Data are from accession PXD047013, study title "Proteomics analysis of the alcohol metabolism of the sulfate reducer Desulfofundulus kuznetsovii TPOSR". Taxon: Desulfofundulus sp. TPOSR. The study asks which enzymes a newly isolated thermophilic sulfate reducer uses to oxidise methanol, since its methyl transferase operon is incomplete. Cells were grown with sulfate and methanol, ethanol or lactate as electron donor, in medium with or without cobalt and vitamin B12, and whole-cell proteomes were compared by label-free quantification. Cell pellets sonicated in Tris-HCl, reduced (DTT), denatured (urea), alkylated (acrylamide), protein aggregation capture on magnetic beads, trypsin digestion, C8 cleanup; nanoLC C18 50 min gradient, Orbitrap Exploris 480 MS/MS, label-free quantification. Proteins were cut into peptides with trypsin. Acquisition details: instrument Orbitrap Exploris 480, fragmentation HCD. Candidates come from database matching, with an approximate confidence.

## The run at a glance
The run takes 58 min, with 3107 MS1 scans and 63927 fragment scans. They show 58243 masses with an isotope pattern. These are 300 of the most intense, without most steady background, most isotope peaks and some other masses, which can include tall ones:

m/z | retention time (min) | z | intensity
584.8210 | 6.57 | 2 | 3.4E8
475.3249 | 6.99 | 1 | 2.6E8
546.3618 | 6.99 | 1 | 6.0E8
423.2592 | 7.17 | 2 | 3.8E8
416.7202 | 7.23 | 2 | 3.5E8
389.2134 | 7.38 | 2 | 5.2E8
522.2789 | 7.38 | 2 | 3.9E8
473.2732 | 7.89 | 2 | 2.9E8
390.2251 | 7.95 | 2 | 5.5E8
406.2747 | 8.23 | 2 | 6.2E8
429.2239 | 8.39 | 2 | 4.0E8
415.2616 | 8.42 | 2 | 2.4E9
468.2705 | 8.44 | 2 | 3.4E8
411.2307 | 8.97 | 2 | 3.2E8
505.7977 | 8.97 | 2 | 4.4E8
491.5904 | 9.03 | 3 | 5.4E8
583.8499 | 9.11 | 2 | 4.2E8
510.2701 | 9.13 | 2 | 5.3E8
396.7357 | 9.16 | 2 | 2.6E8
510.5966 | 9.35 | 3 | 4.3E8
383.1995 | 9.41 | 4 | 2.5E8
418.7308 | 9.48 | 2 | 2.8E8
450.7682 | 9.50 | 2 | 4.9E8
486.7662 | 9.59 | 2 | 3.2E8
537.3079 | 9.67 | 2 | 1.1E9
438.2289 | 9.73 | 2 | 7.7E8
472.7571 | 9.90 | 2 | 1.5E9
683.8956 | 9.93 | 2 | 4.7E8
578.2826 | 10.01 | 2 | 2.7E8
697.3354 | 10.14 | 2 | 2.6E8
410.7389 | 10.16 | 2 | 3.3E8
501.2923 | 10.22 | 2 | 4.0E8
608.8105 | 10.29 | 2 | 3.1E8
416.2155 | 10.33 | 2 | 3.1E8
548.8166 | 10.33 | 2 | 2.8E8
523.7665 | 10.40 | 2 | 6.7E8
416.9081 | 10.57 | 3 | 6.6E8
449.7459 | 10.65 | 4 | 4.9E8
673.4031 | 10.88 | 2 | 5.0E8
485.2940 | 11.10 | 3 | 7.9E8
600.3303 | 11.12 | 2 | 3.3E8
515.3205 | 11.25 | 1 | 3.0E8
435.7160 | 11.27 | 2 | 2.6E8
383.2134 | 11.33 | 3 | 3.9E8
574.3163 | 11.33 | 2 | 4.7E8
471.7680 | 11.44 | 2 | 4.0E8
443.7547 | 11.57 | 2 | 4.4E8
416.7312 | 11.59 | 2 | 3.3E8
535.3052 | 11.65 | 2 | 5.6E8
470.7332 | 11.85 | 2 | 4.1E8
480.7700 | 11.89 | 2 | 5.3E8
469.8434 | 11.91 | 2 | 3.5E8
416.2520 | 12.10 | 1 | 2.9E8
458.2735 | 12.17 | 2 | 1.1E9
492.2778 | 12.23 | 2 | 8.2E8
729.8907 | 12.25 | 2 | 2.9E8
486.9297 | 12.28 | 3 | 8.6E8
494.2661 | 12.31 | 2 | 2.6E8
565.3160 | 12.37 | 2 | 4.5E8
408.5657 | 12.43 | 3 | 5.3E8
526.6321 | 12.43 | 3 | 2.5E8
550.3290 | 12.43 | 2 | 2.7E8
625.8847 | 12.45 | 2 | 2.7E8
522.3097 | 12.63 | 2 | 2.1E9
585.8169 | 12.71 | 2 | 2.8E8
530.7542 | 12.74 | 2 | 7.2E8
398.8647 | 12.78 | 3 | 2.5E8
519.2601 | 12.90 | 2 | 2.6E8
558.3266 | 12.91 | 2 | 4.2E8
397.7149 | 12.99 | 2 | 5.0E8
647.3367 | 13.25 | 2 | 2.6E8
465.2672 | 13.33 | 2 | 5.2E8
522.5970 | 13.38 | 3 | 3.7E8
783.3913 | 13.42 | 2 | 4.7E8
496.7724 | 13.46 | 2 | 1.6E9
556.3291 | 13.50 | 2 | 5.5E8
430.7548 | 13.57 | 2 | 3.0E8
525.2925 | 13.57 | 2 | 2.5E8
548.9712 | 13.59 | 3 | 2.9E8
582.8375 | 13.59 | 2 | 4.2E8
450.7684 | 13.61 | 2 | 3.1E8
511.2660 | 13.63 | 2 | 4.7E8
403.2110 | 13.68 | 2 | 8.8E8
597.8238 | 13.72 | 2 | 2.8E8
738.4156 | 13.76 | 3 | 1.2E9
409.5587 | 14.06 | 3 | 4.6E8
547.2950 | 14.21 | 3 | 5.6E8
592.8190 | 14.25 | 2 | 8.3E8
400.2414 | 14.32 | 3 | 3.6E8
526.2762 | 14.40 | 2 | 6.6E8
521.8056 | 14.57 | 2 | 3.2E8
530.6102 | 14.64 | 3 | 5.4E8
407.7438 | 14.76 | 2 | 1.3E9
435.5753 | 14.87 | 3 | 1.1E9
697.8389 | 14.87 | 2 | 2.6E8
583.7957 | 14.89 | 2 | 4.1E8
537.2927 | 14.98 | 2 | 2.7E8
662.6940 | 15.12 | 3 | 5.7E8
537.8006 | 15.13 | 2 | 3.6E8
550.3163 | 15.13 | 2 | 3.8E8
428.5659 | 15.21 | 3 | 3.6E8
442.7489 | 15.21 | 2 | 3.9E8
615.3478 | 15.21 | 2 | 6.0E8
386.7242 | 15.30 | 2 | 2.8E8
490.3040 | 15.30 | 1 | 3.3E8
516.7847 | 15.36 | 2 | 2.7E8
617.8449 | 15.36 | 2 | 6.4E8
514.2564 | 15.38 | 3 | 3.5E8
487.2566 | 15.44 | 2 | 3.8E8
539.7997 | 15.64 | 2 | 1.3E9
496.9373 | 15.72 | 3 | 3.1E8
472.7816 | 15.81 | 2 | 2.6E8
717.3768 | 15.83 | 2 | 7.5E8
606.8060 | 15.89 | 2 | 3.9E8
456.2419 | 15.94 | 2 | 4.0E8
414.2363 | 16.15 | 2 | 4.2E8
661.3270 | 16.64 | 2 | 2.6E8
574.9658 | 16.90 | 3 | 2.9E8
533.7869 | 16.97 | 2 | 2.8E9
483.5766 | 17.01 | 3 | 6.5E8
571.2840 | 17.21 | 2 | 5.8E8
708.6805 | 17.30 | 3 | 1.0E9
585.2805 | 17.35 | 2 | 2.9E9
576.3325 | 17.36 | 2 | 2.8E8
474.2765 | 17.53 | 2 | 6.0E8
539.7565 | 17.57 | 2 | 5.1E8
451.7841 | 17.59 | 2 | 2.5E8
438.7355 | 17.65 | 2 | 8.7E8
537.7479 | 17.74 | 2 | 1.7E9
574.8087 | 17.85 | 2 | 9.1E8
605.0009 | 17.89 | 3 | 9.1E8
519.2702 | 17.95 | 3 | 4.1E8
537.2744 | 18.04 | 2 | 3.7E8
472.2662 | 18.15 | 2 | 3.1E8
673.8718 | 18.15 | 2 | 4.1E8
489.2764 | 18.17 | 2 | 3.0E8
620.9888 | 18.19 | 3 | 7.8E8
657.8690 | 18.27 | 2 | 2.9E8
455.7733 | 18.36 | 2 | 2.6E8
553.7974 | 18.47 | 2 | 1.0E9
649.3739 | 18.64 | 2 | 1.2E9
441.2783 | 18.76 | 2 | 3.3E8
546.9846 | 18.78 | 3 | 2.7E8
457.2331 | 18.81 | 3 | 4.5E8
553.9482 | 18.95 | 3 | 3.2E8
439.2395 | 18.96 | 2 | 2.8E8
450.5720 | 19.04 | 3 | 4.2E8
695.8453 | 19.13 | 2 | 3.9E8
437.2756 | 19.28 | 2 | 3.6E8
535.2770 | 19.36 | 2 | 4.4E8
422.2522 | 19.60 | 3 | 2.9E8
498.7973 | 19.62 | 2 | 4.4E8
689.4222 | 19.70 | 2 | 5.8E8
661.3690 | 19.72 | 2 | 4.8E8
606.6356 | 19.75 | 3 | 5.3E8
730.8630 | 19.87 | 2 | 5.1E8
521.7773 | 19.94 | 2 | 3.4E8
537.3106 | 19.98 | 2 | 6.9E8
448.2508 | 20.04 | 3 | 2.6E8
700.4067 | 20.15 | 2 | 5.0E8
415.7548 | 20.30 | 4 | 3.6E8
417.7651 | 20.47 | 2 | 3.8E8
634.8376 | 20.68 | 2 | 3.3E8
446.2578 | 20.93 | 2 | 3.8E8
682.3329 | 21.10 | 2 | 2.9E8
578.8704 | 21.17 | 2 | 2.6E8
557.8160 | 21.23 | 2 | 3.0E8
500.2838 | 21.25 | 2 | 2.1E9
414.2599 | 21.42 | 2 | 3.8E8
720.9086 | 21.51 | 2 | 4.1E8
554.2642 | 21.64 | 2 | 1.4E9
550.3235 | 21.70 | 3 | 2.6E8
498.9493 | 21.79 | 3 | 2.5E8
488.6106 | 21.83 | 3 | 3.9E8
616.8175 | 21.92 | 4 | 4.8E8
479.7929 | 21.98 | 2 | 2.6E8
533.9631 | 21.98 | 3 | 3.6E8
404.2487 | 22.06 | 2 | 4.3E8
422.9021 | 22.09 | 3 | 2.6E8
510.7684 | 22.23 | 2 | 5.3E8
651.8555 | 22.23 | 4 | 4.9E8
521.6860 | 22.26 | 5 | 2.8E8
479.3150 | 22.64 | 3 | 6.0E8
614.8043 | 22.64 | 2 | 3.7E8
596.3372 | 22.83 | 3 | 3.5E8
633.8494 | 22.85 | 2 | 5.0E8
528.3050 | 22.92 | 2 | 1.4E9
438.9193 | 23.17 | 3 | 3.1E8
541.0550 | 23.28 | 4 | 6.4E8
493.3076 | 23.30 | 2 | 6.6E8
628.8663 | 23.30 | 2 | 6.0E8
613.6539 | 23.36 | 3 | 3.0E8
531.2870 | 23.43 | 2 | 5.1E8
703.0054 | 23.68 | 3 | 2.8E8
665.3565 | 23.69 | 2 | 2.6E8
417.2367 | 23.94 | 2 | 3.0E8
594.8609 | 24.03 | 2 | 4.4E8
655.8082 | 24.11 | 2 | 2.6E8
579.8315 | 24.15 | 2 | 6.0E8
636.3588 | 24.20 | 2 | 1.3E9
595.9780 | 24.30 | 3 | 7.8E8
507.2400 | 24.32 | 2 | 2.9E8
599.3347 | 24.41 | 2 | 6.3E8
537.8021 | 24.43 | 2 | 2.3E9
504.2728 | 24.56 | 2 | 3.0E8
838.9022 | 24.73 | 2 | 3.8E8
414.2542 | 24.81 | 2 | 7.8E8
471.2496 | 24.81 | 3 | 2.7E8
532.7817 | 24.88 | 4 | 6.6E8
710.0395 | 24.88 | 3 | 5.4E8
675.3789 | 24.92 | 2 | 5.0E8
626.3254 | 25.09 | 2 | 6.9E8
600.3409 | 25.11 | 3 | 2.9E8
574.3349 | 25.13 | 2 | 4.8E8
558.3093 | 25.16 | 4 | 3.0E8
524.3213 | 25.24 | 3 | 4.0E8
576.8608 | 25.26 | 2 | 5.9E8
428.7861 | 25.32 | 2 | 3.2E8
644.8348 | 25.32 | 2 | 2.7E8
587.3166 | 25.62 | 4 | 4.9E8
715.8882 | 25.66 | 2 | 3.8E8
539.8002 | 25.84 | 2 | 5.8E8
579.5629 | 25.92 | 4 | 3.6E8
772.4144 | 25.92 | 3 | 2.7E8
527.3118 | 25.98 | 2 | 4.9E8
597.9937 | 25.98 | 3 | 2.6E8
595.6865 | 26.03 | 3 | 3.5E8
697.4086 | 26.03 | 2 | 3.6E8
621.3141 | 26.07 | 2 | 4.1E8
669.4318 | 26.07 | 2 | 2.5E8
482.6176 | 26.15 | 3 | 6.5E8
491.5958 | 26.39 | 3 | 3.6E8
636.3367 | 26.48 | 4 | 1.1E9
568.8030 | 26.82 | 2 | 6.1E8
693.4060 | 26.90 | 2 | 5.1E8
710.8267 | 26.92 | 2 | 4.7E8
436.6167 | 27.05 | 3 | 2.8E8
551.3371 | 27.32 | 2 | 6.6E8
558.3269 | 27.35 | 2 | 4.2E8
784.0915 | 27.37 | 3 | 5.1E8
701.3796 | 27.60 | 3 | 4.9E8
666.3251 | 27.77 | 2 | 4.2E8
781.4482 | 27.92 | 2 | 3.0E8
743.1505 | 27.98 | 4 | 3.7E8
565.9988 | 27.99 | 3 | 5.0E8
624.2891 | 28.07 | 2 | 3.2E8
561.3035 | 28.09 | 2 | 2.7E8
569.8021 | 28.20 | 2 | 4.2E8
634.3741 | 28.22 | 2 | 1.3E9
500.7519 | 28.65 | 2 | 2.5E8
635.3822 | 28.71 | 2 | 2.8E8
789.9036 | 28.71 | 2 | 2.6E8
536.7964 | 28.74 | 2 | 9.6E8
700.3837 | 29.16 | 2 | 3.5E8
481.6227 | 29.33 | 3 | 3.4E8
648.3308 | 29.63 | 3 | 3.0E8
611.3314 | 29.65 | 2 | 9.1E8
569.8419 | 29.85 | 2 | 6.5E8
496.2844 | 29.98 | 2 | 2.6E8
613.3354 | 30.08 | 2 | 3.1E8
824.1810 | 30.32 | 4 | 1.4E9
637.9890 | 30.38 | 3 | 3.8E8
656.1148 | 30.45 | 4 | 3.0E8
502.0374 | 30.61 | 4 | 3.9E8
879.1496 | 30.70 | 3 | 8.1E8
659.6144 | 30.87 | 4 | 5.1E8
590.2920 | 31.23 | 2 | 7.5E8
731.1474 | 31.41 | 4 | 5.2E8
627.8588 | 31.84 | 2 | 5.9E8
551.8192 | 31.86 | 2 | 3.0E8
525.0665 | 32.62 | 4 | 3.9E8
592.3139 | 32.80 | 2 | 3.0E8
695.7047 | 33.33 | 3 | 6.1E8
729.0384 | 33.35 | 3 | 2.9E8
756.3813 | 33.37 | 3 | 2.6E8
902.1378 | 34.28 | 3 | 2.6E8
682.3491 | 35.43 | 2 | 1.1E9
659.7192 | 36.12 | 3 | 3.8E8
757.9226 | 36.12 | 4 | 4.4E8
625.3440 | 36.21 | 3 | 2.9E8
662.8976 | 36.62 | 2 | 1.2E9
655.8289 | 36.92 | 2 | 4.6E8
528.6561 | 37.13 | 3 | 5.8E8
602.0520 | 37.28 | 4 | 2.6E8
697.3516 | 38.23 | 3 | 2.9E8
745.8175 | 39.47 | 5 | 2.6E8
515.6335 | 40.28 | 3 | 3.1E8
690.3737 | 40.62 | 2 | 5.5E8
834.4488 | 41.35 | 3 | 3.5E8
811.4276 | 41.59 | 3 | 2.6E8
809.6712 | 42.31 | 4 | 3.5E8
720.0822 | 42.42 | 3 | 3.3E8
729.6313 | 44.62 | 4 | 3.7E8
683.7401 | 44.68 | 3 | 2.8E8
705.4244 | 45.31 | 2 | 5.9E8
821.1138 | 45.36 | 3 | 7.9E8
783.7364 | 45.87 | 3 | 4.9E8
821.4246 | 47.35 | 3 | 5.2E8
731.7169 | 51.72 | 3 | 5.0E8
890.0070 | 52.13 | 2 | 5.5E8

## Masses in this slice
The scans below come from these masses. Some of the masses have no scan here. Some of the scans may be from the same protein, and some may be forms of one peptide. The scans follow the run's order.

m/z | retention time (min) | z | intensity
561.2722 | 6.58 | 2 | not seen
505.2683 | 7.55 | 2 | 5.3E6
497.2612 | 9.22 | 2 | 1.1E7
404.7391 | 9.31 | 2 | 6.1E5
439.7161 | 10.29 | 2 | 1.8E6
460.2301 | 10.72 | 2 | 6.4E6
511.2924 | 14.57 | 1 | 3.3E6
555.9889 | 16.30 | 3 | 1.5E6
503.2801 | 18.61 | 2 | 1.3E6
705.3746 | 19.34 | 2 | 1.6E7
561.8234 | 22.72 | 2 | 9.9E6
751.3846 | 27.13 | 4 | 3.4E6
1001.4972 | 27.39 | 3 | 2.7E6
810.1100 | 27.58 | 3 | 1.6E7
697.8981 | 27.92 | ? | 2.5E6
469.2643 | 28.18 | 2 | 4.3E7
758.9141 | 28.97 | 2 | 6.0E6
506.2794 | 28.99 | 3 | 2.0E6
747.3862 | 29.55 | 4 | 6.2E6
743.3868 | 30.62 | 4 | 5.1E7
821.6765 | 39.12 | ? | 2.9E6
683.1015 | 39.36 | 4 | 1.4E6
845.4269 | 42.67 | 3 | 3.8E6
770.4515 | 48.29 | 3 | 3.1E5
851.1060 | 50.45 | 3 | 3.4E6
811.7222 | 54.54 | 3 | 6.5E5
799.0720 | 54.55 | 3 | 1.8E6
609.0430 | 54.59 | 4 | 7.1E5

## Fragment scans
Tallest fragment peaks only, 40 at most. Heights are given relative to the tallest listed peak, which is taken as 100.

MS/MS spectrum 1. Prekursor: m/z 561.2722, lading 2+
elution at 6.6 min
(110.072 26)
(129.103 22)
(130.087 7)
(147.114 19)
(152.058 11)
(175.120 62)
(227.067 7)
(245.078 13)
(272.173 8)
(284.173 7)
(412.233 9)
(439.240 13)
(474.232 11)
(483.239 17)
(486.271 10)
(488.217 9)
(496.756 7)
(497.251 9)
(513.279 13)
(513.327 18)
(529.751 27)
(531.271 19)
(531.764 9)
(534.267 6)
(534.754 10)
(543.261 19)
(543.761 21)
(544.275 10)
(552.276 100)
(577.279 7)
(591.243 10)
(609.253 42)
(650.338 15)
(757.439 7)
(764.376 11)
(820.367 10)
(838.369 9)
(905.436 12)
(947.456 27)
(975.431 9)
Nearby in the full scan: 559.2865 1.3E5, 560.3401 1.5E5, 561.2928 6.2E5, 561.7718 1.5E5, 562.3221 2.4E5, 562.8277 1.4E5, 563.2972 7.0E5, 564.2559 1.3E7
Candidates:
  EDLNHTGAHK 0.99
What each peak is: y1 147.114 | y2 284.173 | y4 412.233 | y5 513.279 | y6 650.338 | y7 764.376 | y8++ 439.240 | y9++ 496.756 | b2 245.078 | b5 609.253 | b8 838.369 | b9 975.431 | b9++ 488.217 | y1-H2O 129.103 | y1-NH3 130.087 | b2-H2O 227.067 | b5-H2O 591.243 | b8-H2O 820.367 | p-H2O++ 552.276 | H immonium 110.072

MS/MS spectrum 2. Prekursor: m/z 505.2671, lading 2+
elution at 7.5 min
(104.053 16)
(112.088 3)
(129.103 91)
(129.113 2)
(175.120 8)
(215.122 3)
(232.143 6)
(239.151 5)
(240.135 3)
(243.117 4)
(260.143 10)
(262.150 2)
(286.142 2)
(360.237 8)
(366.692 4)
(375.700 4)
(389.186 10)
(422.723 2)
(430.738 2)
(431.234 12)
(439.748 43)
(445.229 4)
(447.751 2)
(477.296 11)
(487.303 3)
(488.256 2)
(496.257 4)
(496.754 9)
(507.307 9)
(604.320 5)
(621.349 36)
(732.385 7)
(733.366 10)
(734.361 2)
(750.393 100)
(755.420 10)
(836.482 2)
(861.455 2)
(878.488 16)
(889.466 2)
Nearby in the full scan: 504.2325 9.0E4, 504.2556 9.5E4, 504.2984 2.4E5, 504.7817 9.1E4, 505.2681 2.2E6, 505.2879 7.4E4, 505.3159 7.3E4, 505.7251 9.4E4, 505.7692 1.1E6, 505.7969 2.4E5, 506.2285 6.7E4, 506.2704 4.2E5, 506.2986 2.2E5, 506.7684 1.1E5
Candidates:
  MKENFKGR 0.99
What each peak is: y1 175.120 | y2 232.143 | y3 360.237 | y4 507.307 | y5 621.349 | y6 750.393 | y6++ 375.700 | y7 878.488 | y7++ 439.748 | b2 260.143 | b3 389.186 | y5-NH3 604.320 | y6-H2O 732.385 | y6-NH3 733.366 | y6-H2O++ 366.692 | y7-NH3 861.455 | y7-H2O++ 430.738 | y7-NH3++ 431.234 | b2-NH3 243.117 | p-H2O++ 496.257 | p-NH3++ 496.754 | M immonium 104.053 | R-NH3 immonium 112.088 | R immonium 129.113

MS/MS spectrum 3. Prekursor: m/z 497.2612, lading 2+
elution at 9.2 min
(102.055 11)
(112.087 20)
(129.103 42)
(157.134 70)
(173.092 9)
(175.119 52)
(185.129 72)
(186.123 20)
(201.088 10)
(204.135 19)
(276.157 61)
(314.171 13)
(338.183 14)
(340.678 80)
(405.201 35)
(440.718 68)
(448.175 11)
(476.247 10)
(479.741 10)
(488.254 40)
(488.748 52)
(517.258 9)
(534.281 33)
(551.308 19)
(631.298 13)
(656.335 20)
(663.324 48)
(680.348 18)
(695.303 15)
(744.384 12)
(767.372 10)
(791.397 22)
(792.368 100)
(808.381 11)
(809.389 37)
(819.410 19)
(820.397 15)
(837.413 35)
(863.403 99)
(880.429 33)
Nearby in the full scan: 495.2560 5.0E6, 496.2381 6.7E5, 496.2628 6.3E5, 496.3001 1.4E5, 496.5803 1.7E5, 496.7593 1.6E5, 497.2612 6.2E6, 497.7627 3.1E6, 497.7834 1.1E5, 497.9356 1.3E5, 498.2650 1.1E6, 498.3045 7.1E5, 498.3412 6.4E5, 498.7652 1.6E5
Candidates:
  LAEEGRYR 0.99
What each peak is: y1 175.119 | y2 338.183 | y4 551.308 | y4++ 276.157 | y5 680.348 | y5++ 340.678 | y6 809.389 | y6++ 405.201 | y7 880.429 | y7++ 440.718 | b2 185.129 | b3 314.171 | b6 656.335 | b7 819.410 | y4-NH3 534.281 | y5-NH3 663.324 | y6-NH3 792.368 | y7-NH3 863.403 | a2 157.134 | p-H2O++ 488.254 | p-NH3++ 488.748 | internal-AE-CO 173.092 | internal-AE 201.088 | E immonium 102.055 | R-NH3 immonium 112.087

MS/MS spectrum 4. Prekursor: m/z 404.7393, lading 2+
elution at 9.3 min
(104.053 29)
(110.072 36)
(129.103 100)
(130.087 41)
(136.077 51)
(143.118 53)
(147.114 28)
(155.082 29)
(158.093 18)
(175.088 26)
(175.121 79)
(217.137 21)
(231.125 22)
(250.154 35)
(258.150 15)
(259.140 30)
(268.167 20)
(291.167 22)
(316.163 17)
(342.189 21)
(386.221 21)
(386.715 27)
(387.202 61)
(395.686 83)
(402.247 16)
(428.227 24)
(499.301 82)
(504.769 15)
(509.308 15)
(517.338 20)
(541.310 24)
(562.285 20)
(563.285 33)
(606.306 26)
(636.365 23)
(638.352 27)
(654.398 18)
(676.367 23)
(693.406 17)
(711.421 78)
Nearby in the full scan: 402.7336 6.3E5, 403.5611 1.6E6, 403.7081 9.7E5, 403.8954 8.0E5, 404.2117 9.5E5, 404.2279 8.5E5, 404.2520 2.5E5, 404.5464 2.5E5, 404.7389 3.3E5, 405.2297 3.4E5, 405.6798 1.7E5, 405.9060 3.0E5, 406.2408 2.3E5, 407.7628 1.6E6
Candidates:
  PGILHGSK 0.99
What each peak is: y1 147.114 | y3 291.167 | y4 428.227 | y5 541.310 | y6 654.398 | y7 711.421 | b2 155.082 | b3 268.167 | y1-H2O 129.103 | y1-NH3 130.087 | y7-H2O 693.406 | b3-H2O 250.154 | H immonium 110.072

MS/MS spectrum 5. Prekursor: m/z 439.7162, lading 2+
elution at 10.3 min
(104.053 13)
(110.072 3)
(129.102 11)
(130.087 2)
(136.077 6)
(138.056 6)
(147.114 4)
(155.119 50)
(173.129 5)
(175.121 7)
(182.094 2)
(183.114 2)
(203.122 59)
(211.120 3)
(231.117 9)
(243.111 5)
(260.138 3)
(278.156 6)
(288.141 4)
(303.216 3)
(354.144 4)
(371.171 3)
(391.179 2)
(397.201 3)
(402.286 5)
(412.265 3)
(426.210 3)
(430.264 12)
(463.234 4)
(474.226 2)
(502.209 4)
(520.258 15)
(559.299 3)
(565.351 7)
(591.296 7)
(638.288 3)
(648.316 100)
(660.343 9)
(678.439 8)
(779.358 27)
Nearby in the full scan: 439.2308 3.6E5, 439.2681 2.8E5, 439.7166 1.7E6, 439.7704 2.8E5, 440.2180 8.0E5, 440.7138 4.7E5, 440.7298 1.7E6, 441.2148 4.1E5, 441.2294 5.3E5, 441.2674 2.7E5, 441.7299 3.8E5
Candidates:
  VMGEGMVR 0.95
What each peak is: y1 175.121 | y5 591.296 | y6 648.316 | y7 779.358 | b2 231.117 | b3 288.141 | a2 203.122 | M immonium 104.053

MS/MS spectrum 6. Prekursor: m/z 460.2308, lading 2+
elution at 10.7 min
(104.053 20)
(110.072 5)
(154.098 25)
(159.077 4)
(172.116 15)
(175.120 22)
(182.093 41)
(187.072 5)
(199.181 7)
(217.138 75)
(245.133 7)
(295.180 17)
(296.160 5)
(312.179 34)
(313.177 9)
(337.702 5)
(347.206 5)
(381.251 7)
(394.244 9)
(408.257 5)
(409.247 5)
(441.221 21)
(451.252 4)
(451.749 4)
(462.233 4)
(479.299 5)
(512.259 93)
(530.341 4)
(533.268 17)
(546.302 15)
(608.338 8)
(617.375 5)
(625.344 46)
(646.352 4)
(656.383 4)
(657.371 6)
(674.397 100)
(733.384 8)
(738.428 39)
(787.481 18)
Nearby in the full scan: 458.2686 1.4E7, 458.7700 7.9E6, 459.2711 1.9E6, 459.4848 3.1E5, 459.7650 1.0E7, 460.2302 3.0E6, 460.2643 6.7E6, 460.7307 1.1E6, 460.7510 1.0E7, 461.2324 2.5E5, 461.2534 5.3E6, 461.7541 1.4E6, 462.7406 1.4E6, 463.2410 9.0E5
Candidates:
  GESIADTAR 0.90
What each peak is: y1 175.120 | y3 347.206 | y4 462.233 | y5 533.268 | y6 646.352 | y7 733.384 | b2 187.072 | a2 159.077
Likely interfering peptide: MIGSNIRK, charge 2, m/z 459.76; its peaks: b2 245.133 | y4 530.341 | y5 617.375 | y6 674.397 | y7 787.481

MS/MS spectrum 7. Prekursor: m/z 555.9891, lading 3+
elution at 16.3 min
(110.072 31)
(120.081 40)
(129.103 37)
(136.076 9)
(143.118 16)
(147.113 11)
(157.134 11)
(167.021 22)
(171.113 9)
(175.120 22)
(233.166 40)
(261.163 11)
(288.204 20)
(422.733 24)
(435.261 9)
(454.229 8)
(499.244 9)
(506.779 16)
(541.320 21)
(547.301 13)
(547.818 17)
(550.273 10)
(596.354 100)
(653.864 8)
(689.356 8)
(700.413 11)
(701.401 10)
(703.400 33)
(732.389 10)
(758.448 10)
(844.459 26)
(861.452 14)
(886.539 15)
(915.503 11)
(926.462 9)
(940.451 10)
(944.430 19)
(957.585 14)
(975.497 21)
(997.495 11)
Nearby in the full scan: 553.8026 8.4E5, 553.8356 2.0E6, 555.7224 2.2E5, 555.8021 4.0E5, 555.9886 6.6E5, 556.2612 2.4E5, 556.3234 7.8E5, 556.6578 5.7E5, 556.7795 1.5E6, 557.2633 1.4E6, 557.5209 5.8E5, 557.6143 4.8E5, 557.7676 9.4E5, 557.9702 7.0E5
Candidates: none found

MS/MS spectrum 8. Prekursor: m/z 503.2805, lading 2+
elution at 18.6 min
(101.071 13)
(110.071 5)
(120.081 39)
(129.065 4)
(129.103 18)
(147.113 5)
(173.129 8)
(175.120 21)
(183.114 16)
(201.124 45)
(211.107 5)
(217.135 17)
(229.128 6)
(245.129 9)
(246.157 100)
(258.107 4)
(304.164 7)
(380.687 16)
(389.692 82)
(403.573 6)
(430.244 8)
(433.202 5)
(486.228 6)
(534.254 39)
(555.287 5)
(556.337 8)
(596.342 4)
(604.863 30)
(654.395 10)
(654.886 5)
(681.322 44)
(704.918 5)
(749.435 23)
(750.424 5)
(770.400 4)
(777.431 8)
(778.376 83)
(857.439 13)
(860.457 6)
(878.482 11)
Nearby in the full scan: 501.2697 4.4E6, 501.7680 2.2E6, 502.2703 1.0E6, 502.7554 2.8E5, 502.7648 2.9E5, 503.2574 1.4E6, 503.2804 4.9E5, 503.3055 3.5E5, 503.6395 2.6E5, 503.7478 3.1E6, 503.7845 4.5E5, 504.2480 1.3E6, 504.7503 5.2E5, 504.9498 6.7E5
Candidates:
  GAQGGYILAR 0.90
What each peak is: y1 175.120 | y2 246.157 | y7 749.435 | b2 129.065 | y8-NH3 860.457 | a2 101.071 | a3 229.128

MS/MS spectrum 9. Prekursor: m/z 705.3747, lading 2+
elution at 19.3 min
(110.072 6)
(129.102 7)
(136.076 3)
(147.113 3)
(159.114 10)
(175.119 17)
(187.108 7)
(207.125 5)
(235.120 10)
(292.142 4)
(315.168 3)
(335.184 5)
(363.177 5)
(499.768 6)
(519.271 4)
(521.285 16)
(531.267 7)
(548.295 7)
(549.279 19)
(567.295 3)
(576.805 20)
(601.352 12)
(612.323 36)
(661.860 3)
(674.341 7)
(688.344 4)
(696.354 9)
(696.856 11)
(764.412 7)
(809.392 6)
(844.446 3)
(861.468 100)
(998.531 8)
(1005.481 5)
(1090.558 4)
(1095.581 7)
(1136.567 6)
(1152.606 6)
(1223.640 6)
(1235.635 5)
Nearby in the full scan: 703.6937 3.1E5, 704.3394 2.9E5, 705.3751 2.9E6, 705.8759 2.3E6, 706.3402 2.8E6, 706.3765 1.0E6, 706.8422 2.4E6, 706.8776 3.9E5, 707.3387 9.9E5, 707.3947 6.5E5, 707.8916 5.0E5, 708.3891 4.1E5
Candidates:
  SVAGPHPYPVMVR 0.99
What each peak is: y1 175.119 | y5 601.352 | y6 764.412 | y7 861.468 | y8 998.531 | y8++ 499.768 | y9 1095.581 | y9++ 548.295 | y10 1152.606 | y10++ 576.805 | y11 1223.640 | y11++ 612.323 | y12++ 661.860 | b2 187.108 | b4 315.168 | b6 549.279 | b8 809.392 | b11 1136.567 | b12 1235.635 | y7-NH3 844.446 | b6-H2O 531.267 | a2 159.114 | a6 521.285 | p-NH3++ 696.856 | internal-PH-CO 207.125 | internal-PH 235.120 | internal-GPH 292.142 | internal-AGPH 363.177 | H immonium 110.072 | Y immonium 136.076

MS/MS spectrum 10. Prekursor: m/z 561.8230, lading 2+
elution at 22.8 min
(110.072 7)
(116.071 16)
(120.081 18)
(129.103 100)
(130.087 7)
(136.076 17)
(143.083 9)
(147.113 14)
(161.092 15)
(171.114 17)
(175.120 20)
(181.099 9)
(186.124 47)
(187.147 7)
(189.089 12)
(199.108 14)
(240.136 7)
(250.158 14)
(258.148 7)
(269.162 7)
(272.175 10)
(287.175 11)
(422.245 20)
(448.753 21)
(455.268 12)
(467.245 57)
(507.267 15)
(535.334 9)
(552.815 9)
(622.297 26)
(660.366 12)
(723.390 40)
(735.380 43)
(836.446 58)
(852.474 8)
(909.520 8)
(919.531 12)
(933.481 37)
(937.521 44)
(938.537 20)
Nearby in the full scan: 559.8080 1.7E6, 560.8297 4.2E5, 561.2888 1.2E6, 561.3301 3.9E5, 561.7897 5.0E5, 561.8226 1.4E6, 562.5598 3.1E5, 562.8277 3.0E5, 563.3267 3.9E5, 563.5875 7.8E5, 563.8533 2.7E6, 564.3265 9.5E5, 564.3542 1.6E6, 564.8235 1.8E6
Candidates:
  GKTLGMIFQK 0.99
What each peak is: y1 147.113 | y3 422.245 | y4 535.334 | y6 723.390 | y8 937.521 | b2 186.124 | b3 287.175 | y1-H2O 129.103 | y1-NH3 130.087 | y2-NH3 258.148 | y8-H2O 919.531 | b3-H2O 269.162 | p-H2O++ 552.815 | F immonium 120.081

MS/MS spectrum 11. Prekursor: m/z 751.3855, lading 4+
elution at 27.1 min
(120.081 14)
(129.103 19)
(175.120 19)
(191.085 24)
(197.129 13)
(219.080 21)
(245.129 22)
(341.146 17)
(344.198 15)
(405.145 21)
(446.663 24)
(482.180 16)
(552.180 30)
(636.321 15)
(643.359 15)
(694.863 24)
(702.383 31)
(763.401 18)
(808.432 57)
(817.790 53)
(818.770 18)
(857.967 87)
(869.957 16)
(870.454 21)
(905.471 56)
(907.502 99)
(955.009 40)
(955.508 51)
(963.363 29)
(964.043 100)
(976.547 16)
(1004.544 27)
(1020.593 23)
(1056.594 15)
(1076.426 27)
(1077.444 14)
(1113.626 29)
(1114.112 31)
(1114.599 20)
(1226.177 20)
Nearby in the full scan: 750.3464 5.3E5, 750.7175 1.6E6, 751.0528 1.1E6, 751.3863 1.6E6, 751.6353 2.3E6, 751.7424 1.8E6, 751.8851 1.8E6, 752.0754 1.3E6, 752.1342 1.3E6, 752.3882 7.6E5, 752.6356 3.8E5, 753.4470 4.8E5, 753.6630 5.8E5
Candidates:
  M[+15.9949]AGEM[+15.9949]PQDAIIVVNLSGRGDKDVQTVAR 0.90
What each peak is: y1 175.120 | y13++ 694.863 | y15++ 808.432 | y16++ 857.967 | y17++ 907.502 | y18++ 964.043 | y19++ 1020.593 | y21++ 1113.626 | y23++ 1226.177 | y23+++ 817.790 | b2 219.080 | b4 405.145 | b5 552.180 | b9 963.363 | b4-CH4SO 341.146 | a2 191.085

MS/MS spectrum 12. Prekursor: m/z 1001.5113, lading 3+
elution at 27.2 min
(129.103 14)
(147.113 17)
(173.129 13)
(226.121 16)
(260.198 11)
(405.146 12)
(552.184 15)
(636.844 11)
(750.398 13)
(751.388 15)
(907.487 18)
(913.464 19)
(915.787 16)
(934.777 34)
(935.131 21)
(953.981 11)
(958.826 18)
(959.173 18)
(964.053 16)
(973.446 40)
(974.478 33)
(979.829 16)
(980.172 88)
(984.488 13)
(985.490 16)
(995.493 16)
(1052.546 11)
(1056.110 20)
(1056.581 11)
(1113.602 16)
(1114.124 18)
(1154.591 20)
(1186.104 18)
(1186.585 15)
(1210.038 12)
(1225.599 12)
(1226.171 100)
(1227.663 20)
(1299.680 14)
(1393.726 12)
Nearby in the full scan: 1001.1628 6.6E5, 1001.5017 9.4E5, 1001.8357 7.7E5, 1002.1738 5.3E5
Same neutral mass as scan 11, at another charge and at about the same time. The peaks in common include that scan's b4, b5, y17++, y18++, y21++ and y23++.
Candidates:
  M[+15.9949]AGEM[+15.9949]PQDAIIVVNLSGRGDKDVQTVAR 0.60
What each peak is: y17++ 907.487 | y18++ 964.053 | y20++ 1056.110 | y21++ 1113.602 | y23++ 1226.171 | y24++ 1299.680 | b4 405.146 | b5 552.184 | y11-NH3 1227.663 | p-CH4SO+++ 980.172 | p-H2O+++ 995.493

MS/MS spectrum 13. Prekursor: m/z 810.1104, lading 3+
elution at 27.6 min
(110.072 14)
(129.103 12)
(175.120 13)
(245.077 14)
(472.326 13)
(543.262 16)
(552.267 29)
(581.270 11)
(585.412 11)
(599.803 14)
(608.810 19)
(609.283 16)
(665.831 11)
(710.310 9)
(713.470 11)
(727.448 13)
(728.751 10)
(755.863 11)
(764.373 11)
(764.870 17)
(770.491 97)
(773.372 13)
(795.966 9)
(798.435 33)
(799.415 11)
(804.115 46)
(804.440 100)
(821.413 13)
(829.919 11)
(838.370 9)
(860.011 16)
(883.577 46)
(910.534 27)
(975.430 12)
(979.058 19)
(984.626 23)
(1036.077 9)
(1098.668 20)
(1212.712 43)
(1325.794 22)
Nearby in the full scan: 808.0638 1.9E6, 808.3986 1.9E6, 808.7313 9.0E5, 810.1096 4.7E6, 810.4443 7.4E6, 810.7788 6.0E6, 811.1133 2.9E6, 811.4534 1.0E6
Against scan 1, this peptide measures about 1306.78 Da heavier. Shared peaks include scan 1's b2, b8 and b9.
Candidates:
  EDLNHTGAHKINNTIGQILLAR 0.99
What each peak is: y1 175.120 | y4 472.326 | y5 585.412 | y6 713.470 | y7 770.491 | y8 883.577 | y9 984.626 | y10 1098.668 | y11 1212.712 | y12 1325.794 | y13++ 727.448 | y16++ 860.011 | y17++ 910.534 | y18++ 979.058 | y19++ 1036.077 | y20+++ 728.751 | b2 245.077 | b6 710.310 | b8 838.370 | b9 975.430 | b10++ 552.267 | b11++ 608.810 | b12++ 665.831 | b14++ 773.372 | b15++ 829.919 | b10-H2O++ 543.262 | b11-H2O++ 599.803 | b14-H2O++ 764.373 | b14-NH3++ 764.870 | b15-NH3++ 821.413 | p-H2O+++ 804.115 | p-NH3+++ 804.440 | H immonium 110.072

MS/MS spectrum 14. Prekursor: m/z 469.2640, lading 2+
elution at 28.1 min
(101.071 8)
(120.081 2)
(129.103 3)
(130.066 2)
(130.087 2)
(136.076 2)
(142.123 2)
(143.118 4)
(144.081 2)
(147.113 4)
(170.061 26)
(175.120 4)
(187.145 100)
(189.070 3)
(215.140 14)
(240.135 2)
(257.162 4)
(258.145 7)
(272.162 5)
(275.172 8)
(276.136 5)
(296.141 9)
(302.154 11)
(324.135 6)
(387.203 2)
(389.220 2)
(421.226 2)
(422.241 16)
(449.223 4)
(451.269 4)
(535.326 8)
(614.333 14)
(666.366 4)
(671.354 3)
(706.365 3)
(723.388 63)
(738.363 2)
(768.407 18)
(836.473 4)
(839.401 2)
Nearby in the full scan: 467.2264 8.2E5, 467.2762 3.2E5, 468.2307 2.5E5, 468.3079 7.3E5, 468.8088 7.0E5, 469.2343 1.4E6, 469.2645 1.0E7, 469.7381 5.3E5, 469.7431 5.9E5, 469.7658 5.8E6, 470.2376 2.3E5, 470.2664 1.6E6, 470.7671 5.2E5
Relative to scan 10, the neutral mass is about 185.12 Da lighter. Shared peaks include scan 10's y1, y3, y4 and y6.
Candidates:
  TLGMIFQK 0.99
What each peak is: y1 147.113 | y2 275.172 | y3 422.241 | y4 535.326 | y5 666.366 | y6 723.388 | y7 836.473 | b2 215.140 | b3 272.162 | y1-H2O 129.103 | y1-NH3 130.087 | y2-H2O 257.162 | y2-NH3 258.145 | y6-NH3 706.365 | a2 187.145 | internal-GM 189.070 | internal-FQ 276.136 | internal-LGM 302.154 | internal-IFQ 389.220 | internal-GMIF 449.223 | Q immonium 101.071 | F immonium 120.081

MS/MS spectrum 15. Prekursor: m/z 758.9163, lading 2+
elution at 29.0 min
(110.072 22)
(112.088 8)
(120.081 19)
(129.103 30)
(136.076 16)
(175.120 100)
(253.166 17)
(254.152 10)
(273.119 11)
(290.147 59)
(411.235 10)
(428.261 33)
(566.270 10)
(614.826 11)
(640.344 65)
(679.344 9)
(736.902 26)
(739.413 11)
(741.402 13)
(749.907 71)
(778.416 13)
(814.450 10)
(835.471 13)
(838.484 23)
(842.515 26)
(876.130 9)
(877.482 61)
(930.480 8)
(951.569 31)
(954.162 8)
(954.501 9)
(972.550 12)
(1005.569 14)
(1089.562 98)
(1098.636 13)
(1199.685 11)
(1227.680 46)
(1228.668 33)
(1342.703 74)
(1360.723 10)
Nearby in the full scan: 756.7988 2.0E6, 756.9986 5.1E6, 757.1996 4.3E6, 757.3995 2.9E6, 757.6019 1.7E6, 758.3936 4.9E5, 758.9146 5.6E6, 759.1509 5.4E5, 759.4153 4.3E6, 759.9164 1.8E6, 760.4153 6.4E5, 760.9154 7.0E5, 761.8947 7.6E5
Candidates:
  GTLRPDVVLFEDR 0.99
What each peak is: y1 175.120 | y2 290.147 | y5 679.344 | y6 778.416 | y7 877.482 | y9 1089.562 | b4 428.261 | b6 640.344 | b7 739.413 | b8 838.484 | b9 951.569 | b10 1098.636 | b11 1227.680 | b12 1342.703 | y2-NH3 273.119 | y10-NH3++ 614.826 | b3-H2O 254.152 | b4-NH3 411.235 | a11 1199.685 | p-H2O++ 749.907 | R-NH3 immonium 112.088 | F immonium 120.081

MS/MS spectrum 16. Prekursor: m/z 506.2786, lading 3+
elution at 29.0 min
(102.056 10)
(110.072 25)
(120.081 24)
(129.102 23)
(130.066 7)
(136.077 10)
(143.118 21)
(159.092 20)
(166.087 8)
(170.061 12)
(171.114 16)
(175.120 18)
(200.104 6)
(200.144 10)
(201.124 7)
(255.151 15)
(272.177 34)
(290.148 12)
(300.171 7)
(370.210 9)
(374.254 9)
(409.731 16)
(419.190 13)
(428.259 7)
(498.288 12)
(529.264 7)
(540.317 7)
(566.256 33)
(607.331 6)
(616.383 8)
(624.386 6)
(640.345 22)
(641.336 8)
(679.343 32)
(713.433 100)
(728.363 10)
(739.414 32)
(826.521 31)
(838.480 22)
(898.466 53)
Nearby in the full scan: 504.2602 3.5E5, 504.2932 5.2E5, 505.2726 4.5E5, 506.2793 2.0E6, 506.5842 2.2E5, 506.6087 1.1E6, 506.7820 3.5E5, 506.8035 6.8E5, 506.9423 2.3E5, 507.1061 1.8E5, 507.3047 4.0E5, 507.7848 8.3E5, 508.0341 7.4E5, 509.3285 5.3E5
Same neutral mass as scan 15, in a different charge state and at about the same time. The peaks in common include scan 15's b4, b6, b7, b8, y1, y2 and y5.
Candidates:
  GTLRPDVVLFEDR 0.99
What each peak is: y1 175.120 | y2 290.148 | y3 419.190 | y4 566.256 | y5 679.343 | b4 428.259 | b6 640.345 | b7 739.414 | b7++ 370.210 | b8 838.480 | E immonium 102.056 | F immonium 120.081

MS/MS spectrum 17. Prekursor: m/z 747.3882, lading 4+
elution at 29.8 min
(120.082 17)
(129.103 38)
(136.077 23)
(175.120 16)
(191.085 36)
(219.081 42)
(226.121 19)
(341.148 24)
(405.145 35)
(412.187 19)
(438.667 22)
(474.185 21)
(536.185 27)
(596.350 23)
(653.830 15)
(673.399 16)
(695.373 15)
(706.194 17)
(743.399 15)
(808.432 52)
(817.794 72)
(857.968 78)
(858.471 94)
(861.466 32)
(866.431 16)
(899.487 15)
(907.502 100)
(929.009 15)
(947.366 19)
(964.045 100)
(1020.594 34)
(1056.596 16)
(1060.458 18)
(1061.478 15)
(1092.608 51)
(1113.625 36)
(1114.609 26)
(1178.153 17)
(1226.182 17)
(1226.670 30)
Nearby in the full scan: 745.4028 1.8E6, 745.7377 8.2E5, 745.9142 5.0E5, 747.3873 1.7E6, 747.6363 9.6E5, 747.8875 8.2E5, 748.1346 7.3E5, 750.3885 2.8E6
Against scan 11, this peptide measures about 15.99 Da lighter. The peaks in common include that scan's y15++, y16++, y17++, y18++, y19++, y21++, y23++ and y23+++. Moved by the same mass: that scan's b5 to 536.185, b9 to 947.366.
Candidates:
  M[+15.9949]AGEMPQDAIIVVNLSGRGDKDVQTVAR 0.90
What each peak is: y1 175.120 | y6 673.399 | y15++ 808.432 | y16++ 857.968 | y17++ 907.502 | y18++ 964.045 | y19++ 1020.594 | y21++ 1113.625 | y23++ 1226.182 | y23+++ 817.794 | y24+++ 861.466 | b2 219.081 | b4 405.145 | b5 536.185 | b9 947.366 | b10 1060.458 | y8-NH3 899.487 | y11-H2O 1226.670 | b4-CH4SO 341.148 | a2 191.085 | internal-PQ 226.121 | internal-PQDA 412.187 | y16++ M+1 858.471

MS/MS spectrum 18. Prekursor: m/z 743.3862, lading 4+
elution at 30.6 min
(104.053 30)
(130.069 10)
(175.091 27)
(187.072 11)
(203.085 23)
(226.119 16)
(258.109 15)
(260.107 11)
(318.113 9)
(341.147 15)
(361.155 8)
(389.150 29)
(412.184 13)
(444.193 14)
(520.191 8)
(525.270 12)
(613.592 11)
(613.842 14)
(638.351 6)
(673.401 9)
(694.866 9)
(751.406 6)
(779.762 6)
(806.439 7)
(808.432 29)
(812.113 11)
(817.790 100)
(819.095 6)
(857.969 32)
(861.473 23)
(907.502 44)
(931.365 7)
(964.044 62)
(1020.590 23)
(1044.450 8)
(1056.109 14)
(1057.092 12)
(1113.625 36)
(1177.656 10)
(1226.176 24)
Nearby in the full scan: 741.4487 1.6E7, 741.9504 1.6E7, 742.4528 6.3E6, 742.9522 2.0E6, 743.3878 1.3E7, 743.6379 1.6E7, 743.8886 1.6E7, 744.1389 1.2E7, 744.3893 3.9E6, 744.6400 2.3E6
Relative to scan 17, this peptide measures about 16.01 Da lighter. The peaks in common include that scan's y16++, y17++, y18++, y19++, y21++, y23++, y23+++ and y24+++. Shifted by that mass: that scan's b9 to 931.365, b10 to 1044.450.
Candidates:
  MAGEMPQDAIIVVNLSGRGDKDVQTVAR 0.99
What each peak is: y6 673.401 | y13++ 694.866 | y14++ 751.406 | y15++ 808.432 | y16++ 857.969 | y17++ 907.502 | y18++ 964.044 | y19++ 1020.590 | y20++ 1056.109 | y21++ 1113.625 | y22++ 1177.656 | y23++ 1226.176 | y23+++ 817.790 | y24+++ 861.473 | b2 203.085 | b3 260.107 | b4 389.150 | b5 520.191 | b9 931.365 | b10 1044.450 | y11-H2O++ 613.842 | a2 175.091 | a4 361.155 | internal-GE 187.072 | internal-PQ 226.119 | internal-AGE 258.109 | internal-GEM 318.113 | internal-PQD 341.147 | internal-PQDA 412.184 | internal-PQDAI 525.270 | internal-PQDAII 638.351 | M immonium 104.053

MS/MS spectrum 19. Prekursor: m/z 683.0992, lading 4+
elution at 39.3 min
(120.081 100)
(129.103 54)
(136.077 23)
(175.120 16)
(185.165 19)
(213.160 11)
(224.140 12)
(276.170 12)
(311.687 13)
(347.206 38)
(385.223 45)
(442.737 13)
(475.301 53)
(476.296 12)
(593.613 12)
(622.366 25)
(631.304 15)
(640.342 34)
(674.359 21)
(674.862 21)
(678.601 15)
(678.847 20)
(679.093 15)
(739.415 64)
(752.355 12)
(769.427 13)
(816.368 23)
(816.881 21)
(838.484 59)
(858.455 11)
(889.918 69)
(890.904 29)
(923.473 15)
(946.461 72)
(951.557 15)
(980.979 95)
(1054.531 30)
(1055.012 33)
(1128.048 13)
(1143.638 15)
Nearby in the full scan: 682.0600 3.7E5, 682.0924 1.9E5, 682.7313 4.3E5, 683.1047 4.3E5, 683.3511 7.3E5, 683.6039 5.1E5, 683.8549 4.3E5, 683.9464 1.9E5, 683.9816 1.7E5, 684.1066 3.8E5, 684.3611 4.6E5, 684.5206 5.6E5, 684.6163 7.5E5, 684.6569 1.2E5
Candidates:
  GTLRPDVVLFEDRMSEDFFKAT[+27.9949]K 0.25
  GTLRPDVVLFEDRMSEDFFK[+27.9949]ATK 0.10
Same sequence; the site is what is uncertain.
What each peak is (first sequence): y5 622.366 | y5++ 311.687 | y6 769.427 | y6++ 385.223 | y7++ 442.737 | y13++ 816.368 | y14++ 889.918 | y14+++ 593.613 | y15++ 946.461 | y15+++ 631.304 | b6 640.342 | b7 739.415 | b8 838.484 | b9 951.557 | b9++ 476.296 | b16++ 923.473 | b17++ 980.979 | b18++ 1054.531 | b19++ 1128.048 | b19+++ 752.355 | y1-H2O 129.103 | p-H2O++++ 678.601 | p-NH3++++ 678.847 | internal-VL-CO 185.165 | internal-VL 213.160 | F immonium 120.081 | p-NH3++++ M+1 679.093

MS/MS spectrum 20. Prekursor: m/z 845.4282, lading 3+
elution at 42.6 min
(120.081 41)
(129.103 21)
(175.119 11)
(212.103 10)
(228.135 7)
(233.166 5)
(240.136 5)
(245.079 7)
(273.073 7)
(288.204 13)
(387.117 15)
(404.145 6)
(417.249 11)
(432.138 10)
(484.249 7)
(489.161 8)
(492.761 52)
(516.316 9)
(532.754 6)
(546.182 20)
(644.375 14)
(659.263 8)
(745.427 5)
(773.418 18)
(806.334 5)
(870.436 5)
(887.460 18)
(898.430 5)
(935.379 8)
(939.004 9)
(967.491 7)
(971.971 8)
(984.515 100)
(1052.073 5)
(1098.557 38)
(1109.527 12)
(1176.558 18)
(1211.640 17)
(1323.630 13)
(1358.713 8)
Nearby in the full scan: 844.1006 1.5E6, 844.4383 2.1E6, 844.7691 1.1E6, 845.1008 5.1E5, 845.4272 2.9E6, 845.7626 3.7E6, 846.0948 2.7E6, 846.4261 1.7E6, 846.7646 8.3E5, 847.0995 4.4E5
Candidates: no peptide assigned

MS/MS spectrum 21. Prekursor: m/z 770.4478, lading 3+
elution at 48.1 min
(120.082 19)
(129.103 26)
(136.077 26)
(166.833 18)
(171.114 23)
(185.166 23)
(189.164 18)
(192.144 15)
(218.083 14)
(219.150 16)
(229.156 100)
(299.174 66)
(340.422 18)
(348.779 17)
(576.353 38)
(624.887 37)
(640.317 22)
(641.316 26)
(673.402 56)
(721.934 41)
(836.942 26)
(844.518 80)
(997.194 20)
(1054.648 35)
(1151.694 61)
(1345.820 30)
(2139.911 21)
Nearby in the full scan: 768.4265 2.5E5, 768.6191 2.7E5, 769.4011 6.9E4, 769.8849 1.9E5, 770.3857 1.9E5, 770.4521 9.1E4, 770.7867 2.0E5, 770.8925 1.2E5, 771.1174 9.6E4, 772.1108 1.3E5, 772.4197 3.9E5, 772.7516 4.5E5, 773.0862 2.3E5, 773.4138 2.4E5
Candidates:
  GIQVQPFPPPPPPIPAVFLAAR 0.90
What each peak is: y8 844.518 | y10 1054.648 | y11 1151.694 | y11++ 576.353 | y12++ 624.887 | y13 1345.820 | y13++ 673.402 | y14++ 721.934 | b2 171.114 | b3 299.174 | F immonium 120.082

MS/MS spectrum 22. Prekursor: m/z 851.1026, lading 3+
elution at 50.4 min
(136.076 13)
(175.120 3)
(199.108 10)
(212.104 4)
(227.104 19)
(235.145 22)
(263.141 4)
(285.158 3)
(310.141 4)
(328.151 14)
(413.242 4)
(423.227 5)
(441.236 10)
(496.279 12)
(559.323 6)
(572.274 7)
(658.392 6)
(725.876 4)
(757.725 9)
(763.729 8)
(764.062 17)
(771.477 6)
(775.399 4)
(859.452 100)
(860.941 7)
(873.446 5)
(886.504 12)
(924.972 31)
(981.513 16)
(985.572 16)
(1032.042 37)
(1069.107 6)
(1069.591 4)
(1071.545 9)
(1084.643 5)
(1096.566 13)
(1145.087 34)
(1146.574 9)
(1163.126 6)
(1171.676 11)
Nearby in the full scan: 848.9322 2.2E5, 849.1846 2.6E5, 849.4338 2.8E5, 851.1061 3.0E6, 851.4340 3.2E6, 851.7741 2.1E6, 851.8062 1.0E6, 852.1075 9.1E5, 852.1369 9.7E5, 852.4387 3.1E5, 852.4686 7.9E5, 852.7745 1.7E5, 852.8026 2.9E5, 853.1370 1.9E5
Candidates:
  YVPETLMPALEELTAAYQEARR 0.90
What each peak is: y1 175.120 | y13++ 775.399 | y15++ 859.452 | y16++ 924.972 | y17++ 981.513 | y18++ 1032.042 | y19++ 1096.566 | y20++ 1145.087 | y20+++ 763.729 | b2 263.141 | b5-H2O 572.274 | a2 235.145 | internal-PE-CO 199.108 | internal-PE 227.104 | internal-PET-H2O 310.141 | internal-PET 328.151 | internal-PETL 441.236 | Y immonium 136.076 | y20+++ M+1 764.062

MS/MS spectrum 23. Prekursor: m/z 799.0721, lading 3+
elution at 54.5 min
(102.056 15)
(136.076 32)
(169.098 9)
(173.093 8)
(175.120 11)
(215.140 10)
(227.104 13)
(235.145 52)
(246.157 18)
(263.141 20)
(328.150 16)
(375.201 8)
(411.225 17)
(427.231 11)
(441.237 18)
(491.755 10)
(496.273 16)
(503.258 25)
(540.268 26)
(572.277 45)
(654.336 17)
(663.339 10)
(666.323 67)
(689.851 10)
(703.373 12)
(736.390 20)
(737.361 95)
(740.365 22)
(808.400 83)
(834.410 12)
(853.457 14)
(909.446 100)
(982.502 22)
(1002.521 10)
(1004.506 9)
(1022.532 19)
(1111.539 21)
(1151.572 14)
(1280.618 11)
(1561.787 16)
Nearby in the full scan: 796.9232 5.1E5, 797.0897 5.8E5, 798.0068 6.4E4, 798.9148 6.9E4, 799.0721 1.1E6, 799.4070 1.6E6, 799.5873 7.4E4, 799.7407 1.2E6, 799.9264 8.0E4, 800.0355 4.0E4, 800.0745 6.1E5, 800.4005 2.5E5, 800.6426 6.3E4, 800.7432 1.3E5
Candidates:
  YVPETLMPALEELTAAYQEAR 0.99
What each peak is: y1 175.120 | y2 246.157 | y3 375.201 | y4 503.258 | y5 666.323 | y6 737.361 | y7 808.400 | y8 909.446 | y9 1022.532 | y10 1151.572 | y11 1280.618 | y14 1561.787 | b2 263.141 | b6 703.373 | b7 834.410 | b5-H2O 572.277 | a2 235.145 | internal-PA 169.098 | internal-TA 173.093 | internal-TL 215.140 | internal-PE 227.104 | internal-PET 328.150 | internal-PALE 411.225 | internal-PETL 441.237 | internal-PALEE 540.268 | E immonium 102.056 | Y immonium 136.076

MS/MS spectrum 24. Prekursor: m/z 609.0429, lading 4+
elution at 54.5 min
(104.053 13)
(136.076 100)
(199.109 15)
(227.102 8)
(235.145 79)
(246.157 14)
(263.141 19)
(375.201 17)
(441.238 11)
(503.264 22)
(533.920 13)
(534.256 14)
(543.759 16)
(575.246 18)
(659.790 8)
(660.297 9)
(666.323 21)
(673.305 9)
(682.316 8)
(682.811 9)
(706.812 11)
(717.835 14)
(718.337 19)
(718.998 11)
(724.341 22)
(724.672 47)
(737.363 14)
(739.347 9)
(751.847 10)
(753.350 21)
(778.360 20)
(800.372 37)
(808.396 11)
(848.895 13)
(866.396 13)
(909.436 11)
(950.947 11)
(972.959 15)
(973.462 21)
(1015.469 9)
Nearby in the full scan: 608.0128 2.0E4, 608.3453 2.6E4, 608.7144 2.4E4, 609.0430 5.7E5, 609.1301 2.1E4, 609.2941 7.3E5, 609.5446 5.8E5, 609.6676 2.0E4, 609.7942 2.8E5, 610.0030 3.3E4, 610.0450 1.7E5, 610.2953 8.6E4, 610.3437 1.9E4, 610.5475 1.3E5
Relative to scan 23, this peptide measures about 37.95 Da heavier. Shared peaks include scan 23's b2, y2, y3, y4, y5, y6, y7 and y8.
Candidates:
  YVPETLMPALEELTAAYQEAR plus a potassium ion in place of a proton (+37.956 Da), site not determined 0.90
What each peak is: y2 246.157 | y3 375.201 | y4 503.264 | y5 666.323 | y6 737.363 | y7 808.396 | y8 909.436 | y11++ 659.790 | y13++ 751.847 | y14++ 800.372 | y17++ 972.959 | b2 263.141 | a2 235.145 | internal-PE-CO 199.109 | internal-PE 227.102 | internal-PETL 441.238 | M immonium 104.053 | Y immonium 136.076 | y11++ M+1 660.297 | y17++ M+1 973.462

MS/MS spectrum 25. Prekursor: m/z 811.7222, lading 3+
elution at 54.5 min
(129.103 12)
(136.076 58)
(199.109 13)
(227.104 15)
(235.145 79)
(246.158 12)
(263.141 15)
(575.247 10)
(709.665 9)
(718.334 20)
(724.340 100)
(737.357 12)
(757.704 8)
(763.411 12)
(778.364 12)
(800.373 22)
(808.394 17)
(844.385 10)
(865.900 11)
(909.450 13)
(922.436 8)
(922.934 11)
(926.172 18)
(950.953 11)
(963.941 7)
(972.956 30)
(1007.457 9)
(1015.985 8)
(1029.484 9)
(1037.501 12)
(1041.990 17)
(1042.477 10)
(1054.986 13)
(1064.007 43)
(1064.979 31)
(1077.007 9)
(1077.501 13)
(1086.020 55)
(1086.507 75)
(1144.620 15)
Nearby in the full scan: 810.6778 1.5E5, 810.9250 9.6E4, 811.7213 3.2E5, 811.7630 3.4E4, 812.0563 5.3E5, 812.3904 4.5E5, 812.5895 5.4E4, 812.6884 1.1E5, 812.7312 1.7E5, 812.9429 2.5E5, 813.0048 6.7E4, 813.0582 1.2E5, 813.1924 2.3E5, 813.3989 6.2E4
The same neutral mass as scan 24, at another charge and at about the same time. Recurring here: scan 24's b2, y2, y6, y7, y8, y14++ and y17++.
Candidates:
  YVPETLMPALEELTAAYQEAR + a potassium ion in place of a proton (+37.956 Da) (site open) 0.90
What each peak is: y2 246.158 | y6 737.357 | y7 808.394 | y8 909.450 | y14++ 800.373 | y15++ 865.900 | y16++ 922.436 | y17++ 972.956 | y18++ 1037.501 | y19++ 1086.020 | b2 263.141 | y17-H2O++ 963.941 | y19-H2O++ 1077.007 | y19-NH3++ 1077.501 | a2 235.145 | internal-PE-CO 199.109 | internal-PE 227.104 | Y immonium 136.076 | y16++ M+1 922.934

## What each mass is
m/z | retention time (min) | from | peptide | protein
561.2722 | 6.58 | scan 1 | EDLNHTGAHK | trpB
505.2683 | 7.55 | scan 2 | MKENFKGR | Ornithine carbamoyltransferase (A0A1M6J1M7)
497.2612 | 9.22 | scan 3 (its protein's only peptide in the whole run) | LAEEGRYR | Endonuclease, Uma2 family (Restriction endonuclease fold) (A0A1M6GHW3) (rests on one peptide)
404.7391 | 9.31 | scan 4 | PGILHGSK | trpB
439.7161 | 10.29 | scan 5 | VMGEGMVR | ATPase/GTPase, AAA15 family (A0A1M6E8P8)
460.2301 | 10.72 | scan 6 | GESIADTAR | Ornithine carbamoyltransferase (A0A1M6J1M7)
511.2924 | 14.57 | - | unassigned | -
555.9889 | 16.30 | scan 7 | unassigned | -
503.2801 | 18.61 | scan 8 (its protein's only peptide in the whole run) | GAQGGYILAR | Rrf2 family transcriptional regulator (A0A6N7IQ92) (rests on one peptide)
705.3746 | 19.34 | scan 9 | SVAGPHPYPVMVR | trpB
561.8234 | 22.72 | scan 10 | GKTLGMIFQK | Ornithine carbamoyltransferase (A0A1M6J1M7)
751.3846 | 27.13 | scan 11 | M[+15.9949]AGEM[+15.9949]PQDAIIVVNLSGRGDKDVQTVAR | trpB
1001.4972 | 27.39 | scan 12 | M[+15.9949]AGEM[+15.9949]PQDAIIVVNLSGRGDKDVQTVAR (uncertain) | trpB, if the peptide is right
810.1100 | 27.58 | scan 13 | EDLNHTGAHKINNTIGQILLAR | trpB
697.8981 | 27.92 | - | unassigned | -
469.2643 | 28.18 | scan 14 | TLGMIFQK | Ornithine carbamoyltransferase (A0A1M6J1M7)
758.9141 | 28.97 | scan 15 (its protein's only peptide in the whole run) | GTLRPDVVLFEDR | protein acetyllysine N-acetyltransferase (A0A1M6KR03) (rests on one peptide)
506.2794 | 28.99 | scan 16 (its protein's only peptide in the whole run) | GTLRPDVVLFEDR | protein acetyllysine N-acetyltransferase (A0A1M6KR03) (rests on one peptide)
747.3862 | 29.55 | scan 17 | M[+15.9949]AGEMPQDAIIVVNLSGRGDKDVQTVAR | trpB
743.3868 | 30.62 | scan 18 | MAGEMPQDAIIVVNLSGRGDKDVQTVAR | trpB
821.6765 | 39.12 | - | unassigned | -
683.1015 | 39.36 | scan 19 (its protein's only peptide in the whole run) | GTLRPDVVLFEDRMSEDFFKAT[+27.9949]K (only a guess) | protein acetyllysine N-acetyltransferase (A0A1M6KR03), if the peptide is right (rests on one peptide)
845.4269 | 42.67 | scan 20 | unassigned | -
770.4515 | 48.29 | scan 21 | GIQVQPFPPPPPPIPAVFLAAR | ATPase/GTPase, AAA15 family (A0A1M6E8P8)
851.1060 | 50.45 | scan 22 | YVPETLMPALEELTAAYQEARR | trpB
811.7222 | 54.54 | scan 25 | YVPETLMPALEELTAAYQEAR with a potassium ion in place of a proton (+37.956 Da) (unlocalised) | trpB
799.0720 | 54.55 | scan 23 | YVPETLMPALEELTAAYQEAR | trpB
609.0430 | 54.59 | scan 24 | YVPETLMPALEELTAAYQEAR, carrying a potassium ion in place of a proton (+37.956 Da) at an undetermined site | trpB

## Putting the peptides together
- Scans 1, 4, 9, 11, 13, 17, 18, 22, 23, 24 and 25: 7 peptides of Tryptophan synthase beta chain (trpB, A0A1M6HGP1, Desulfofundulus thermosubterraneus). These scans cover residues 17-38, 80-101, 192-204, 278-285 and 363-390 of its 396 residues. Scan 12 may belong here too.
- Scans 2, 6, 10 and 14: 4 peptides of Ornithine carbamoyltransferase (SAMN02745219_02488, A0A1M6J1M7, Desulfofundulus thermosubterraneus). These scans cover residues 1-8, 46-55 and 88-96 of its 311 residues.
- Scans 5 and 21: 2 peptides of ATPase/GTPase, AAA15 family (SAMN02745219_01149, A0A1M6E8P8, Desulfofundulus thermosubterraneus). These scans cover residues 165-186 and 249-256 of its 362 residues.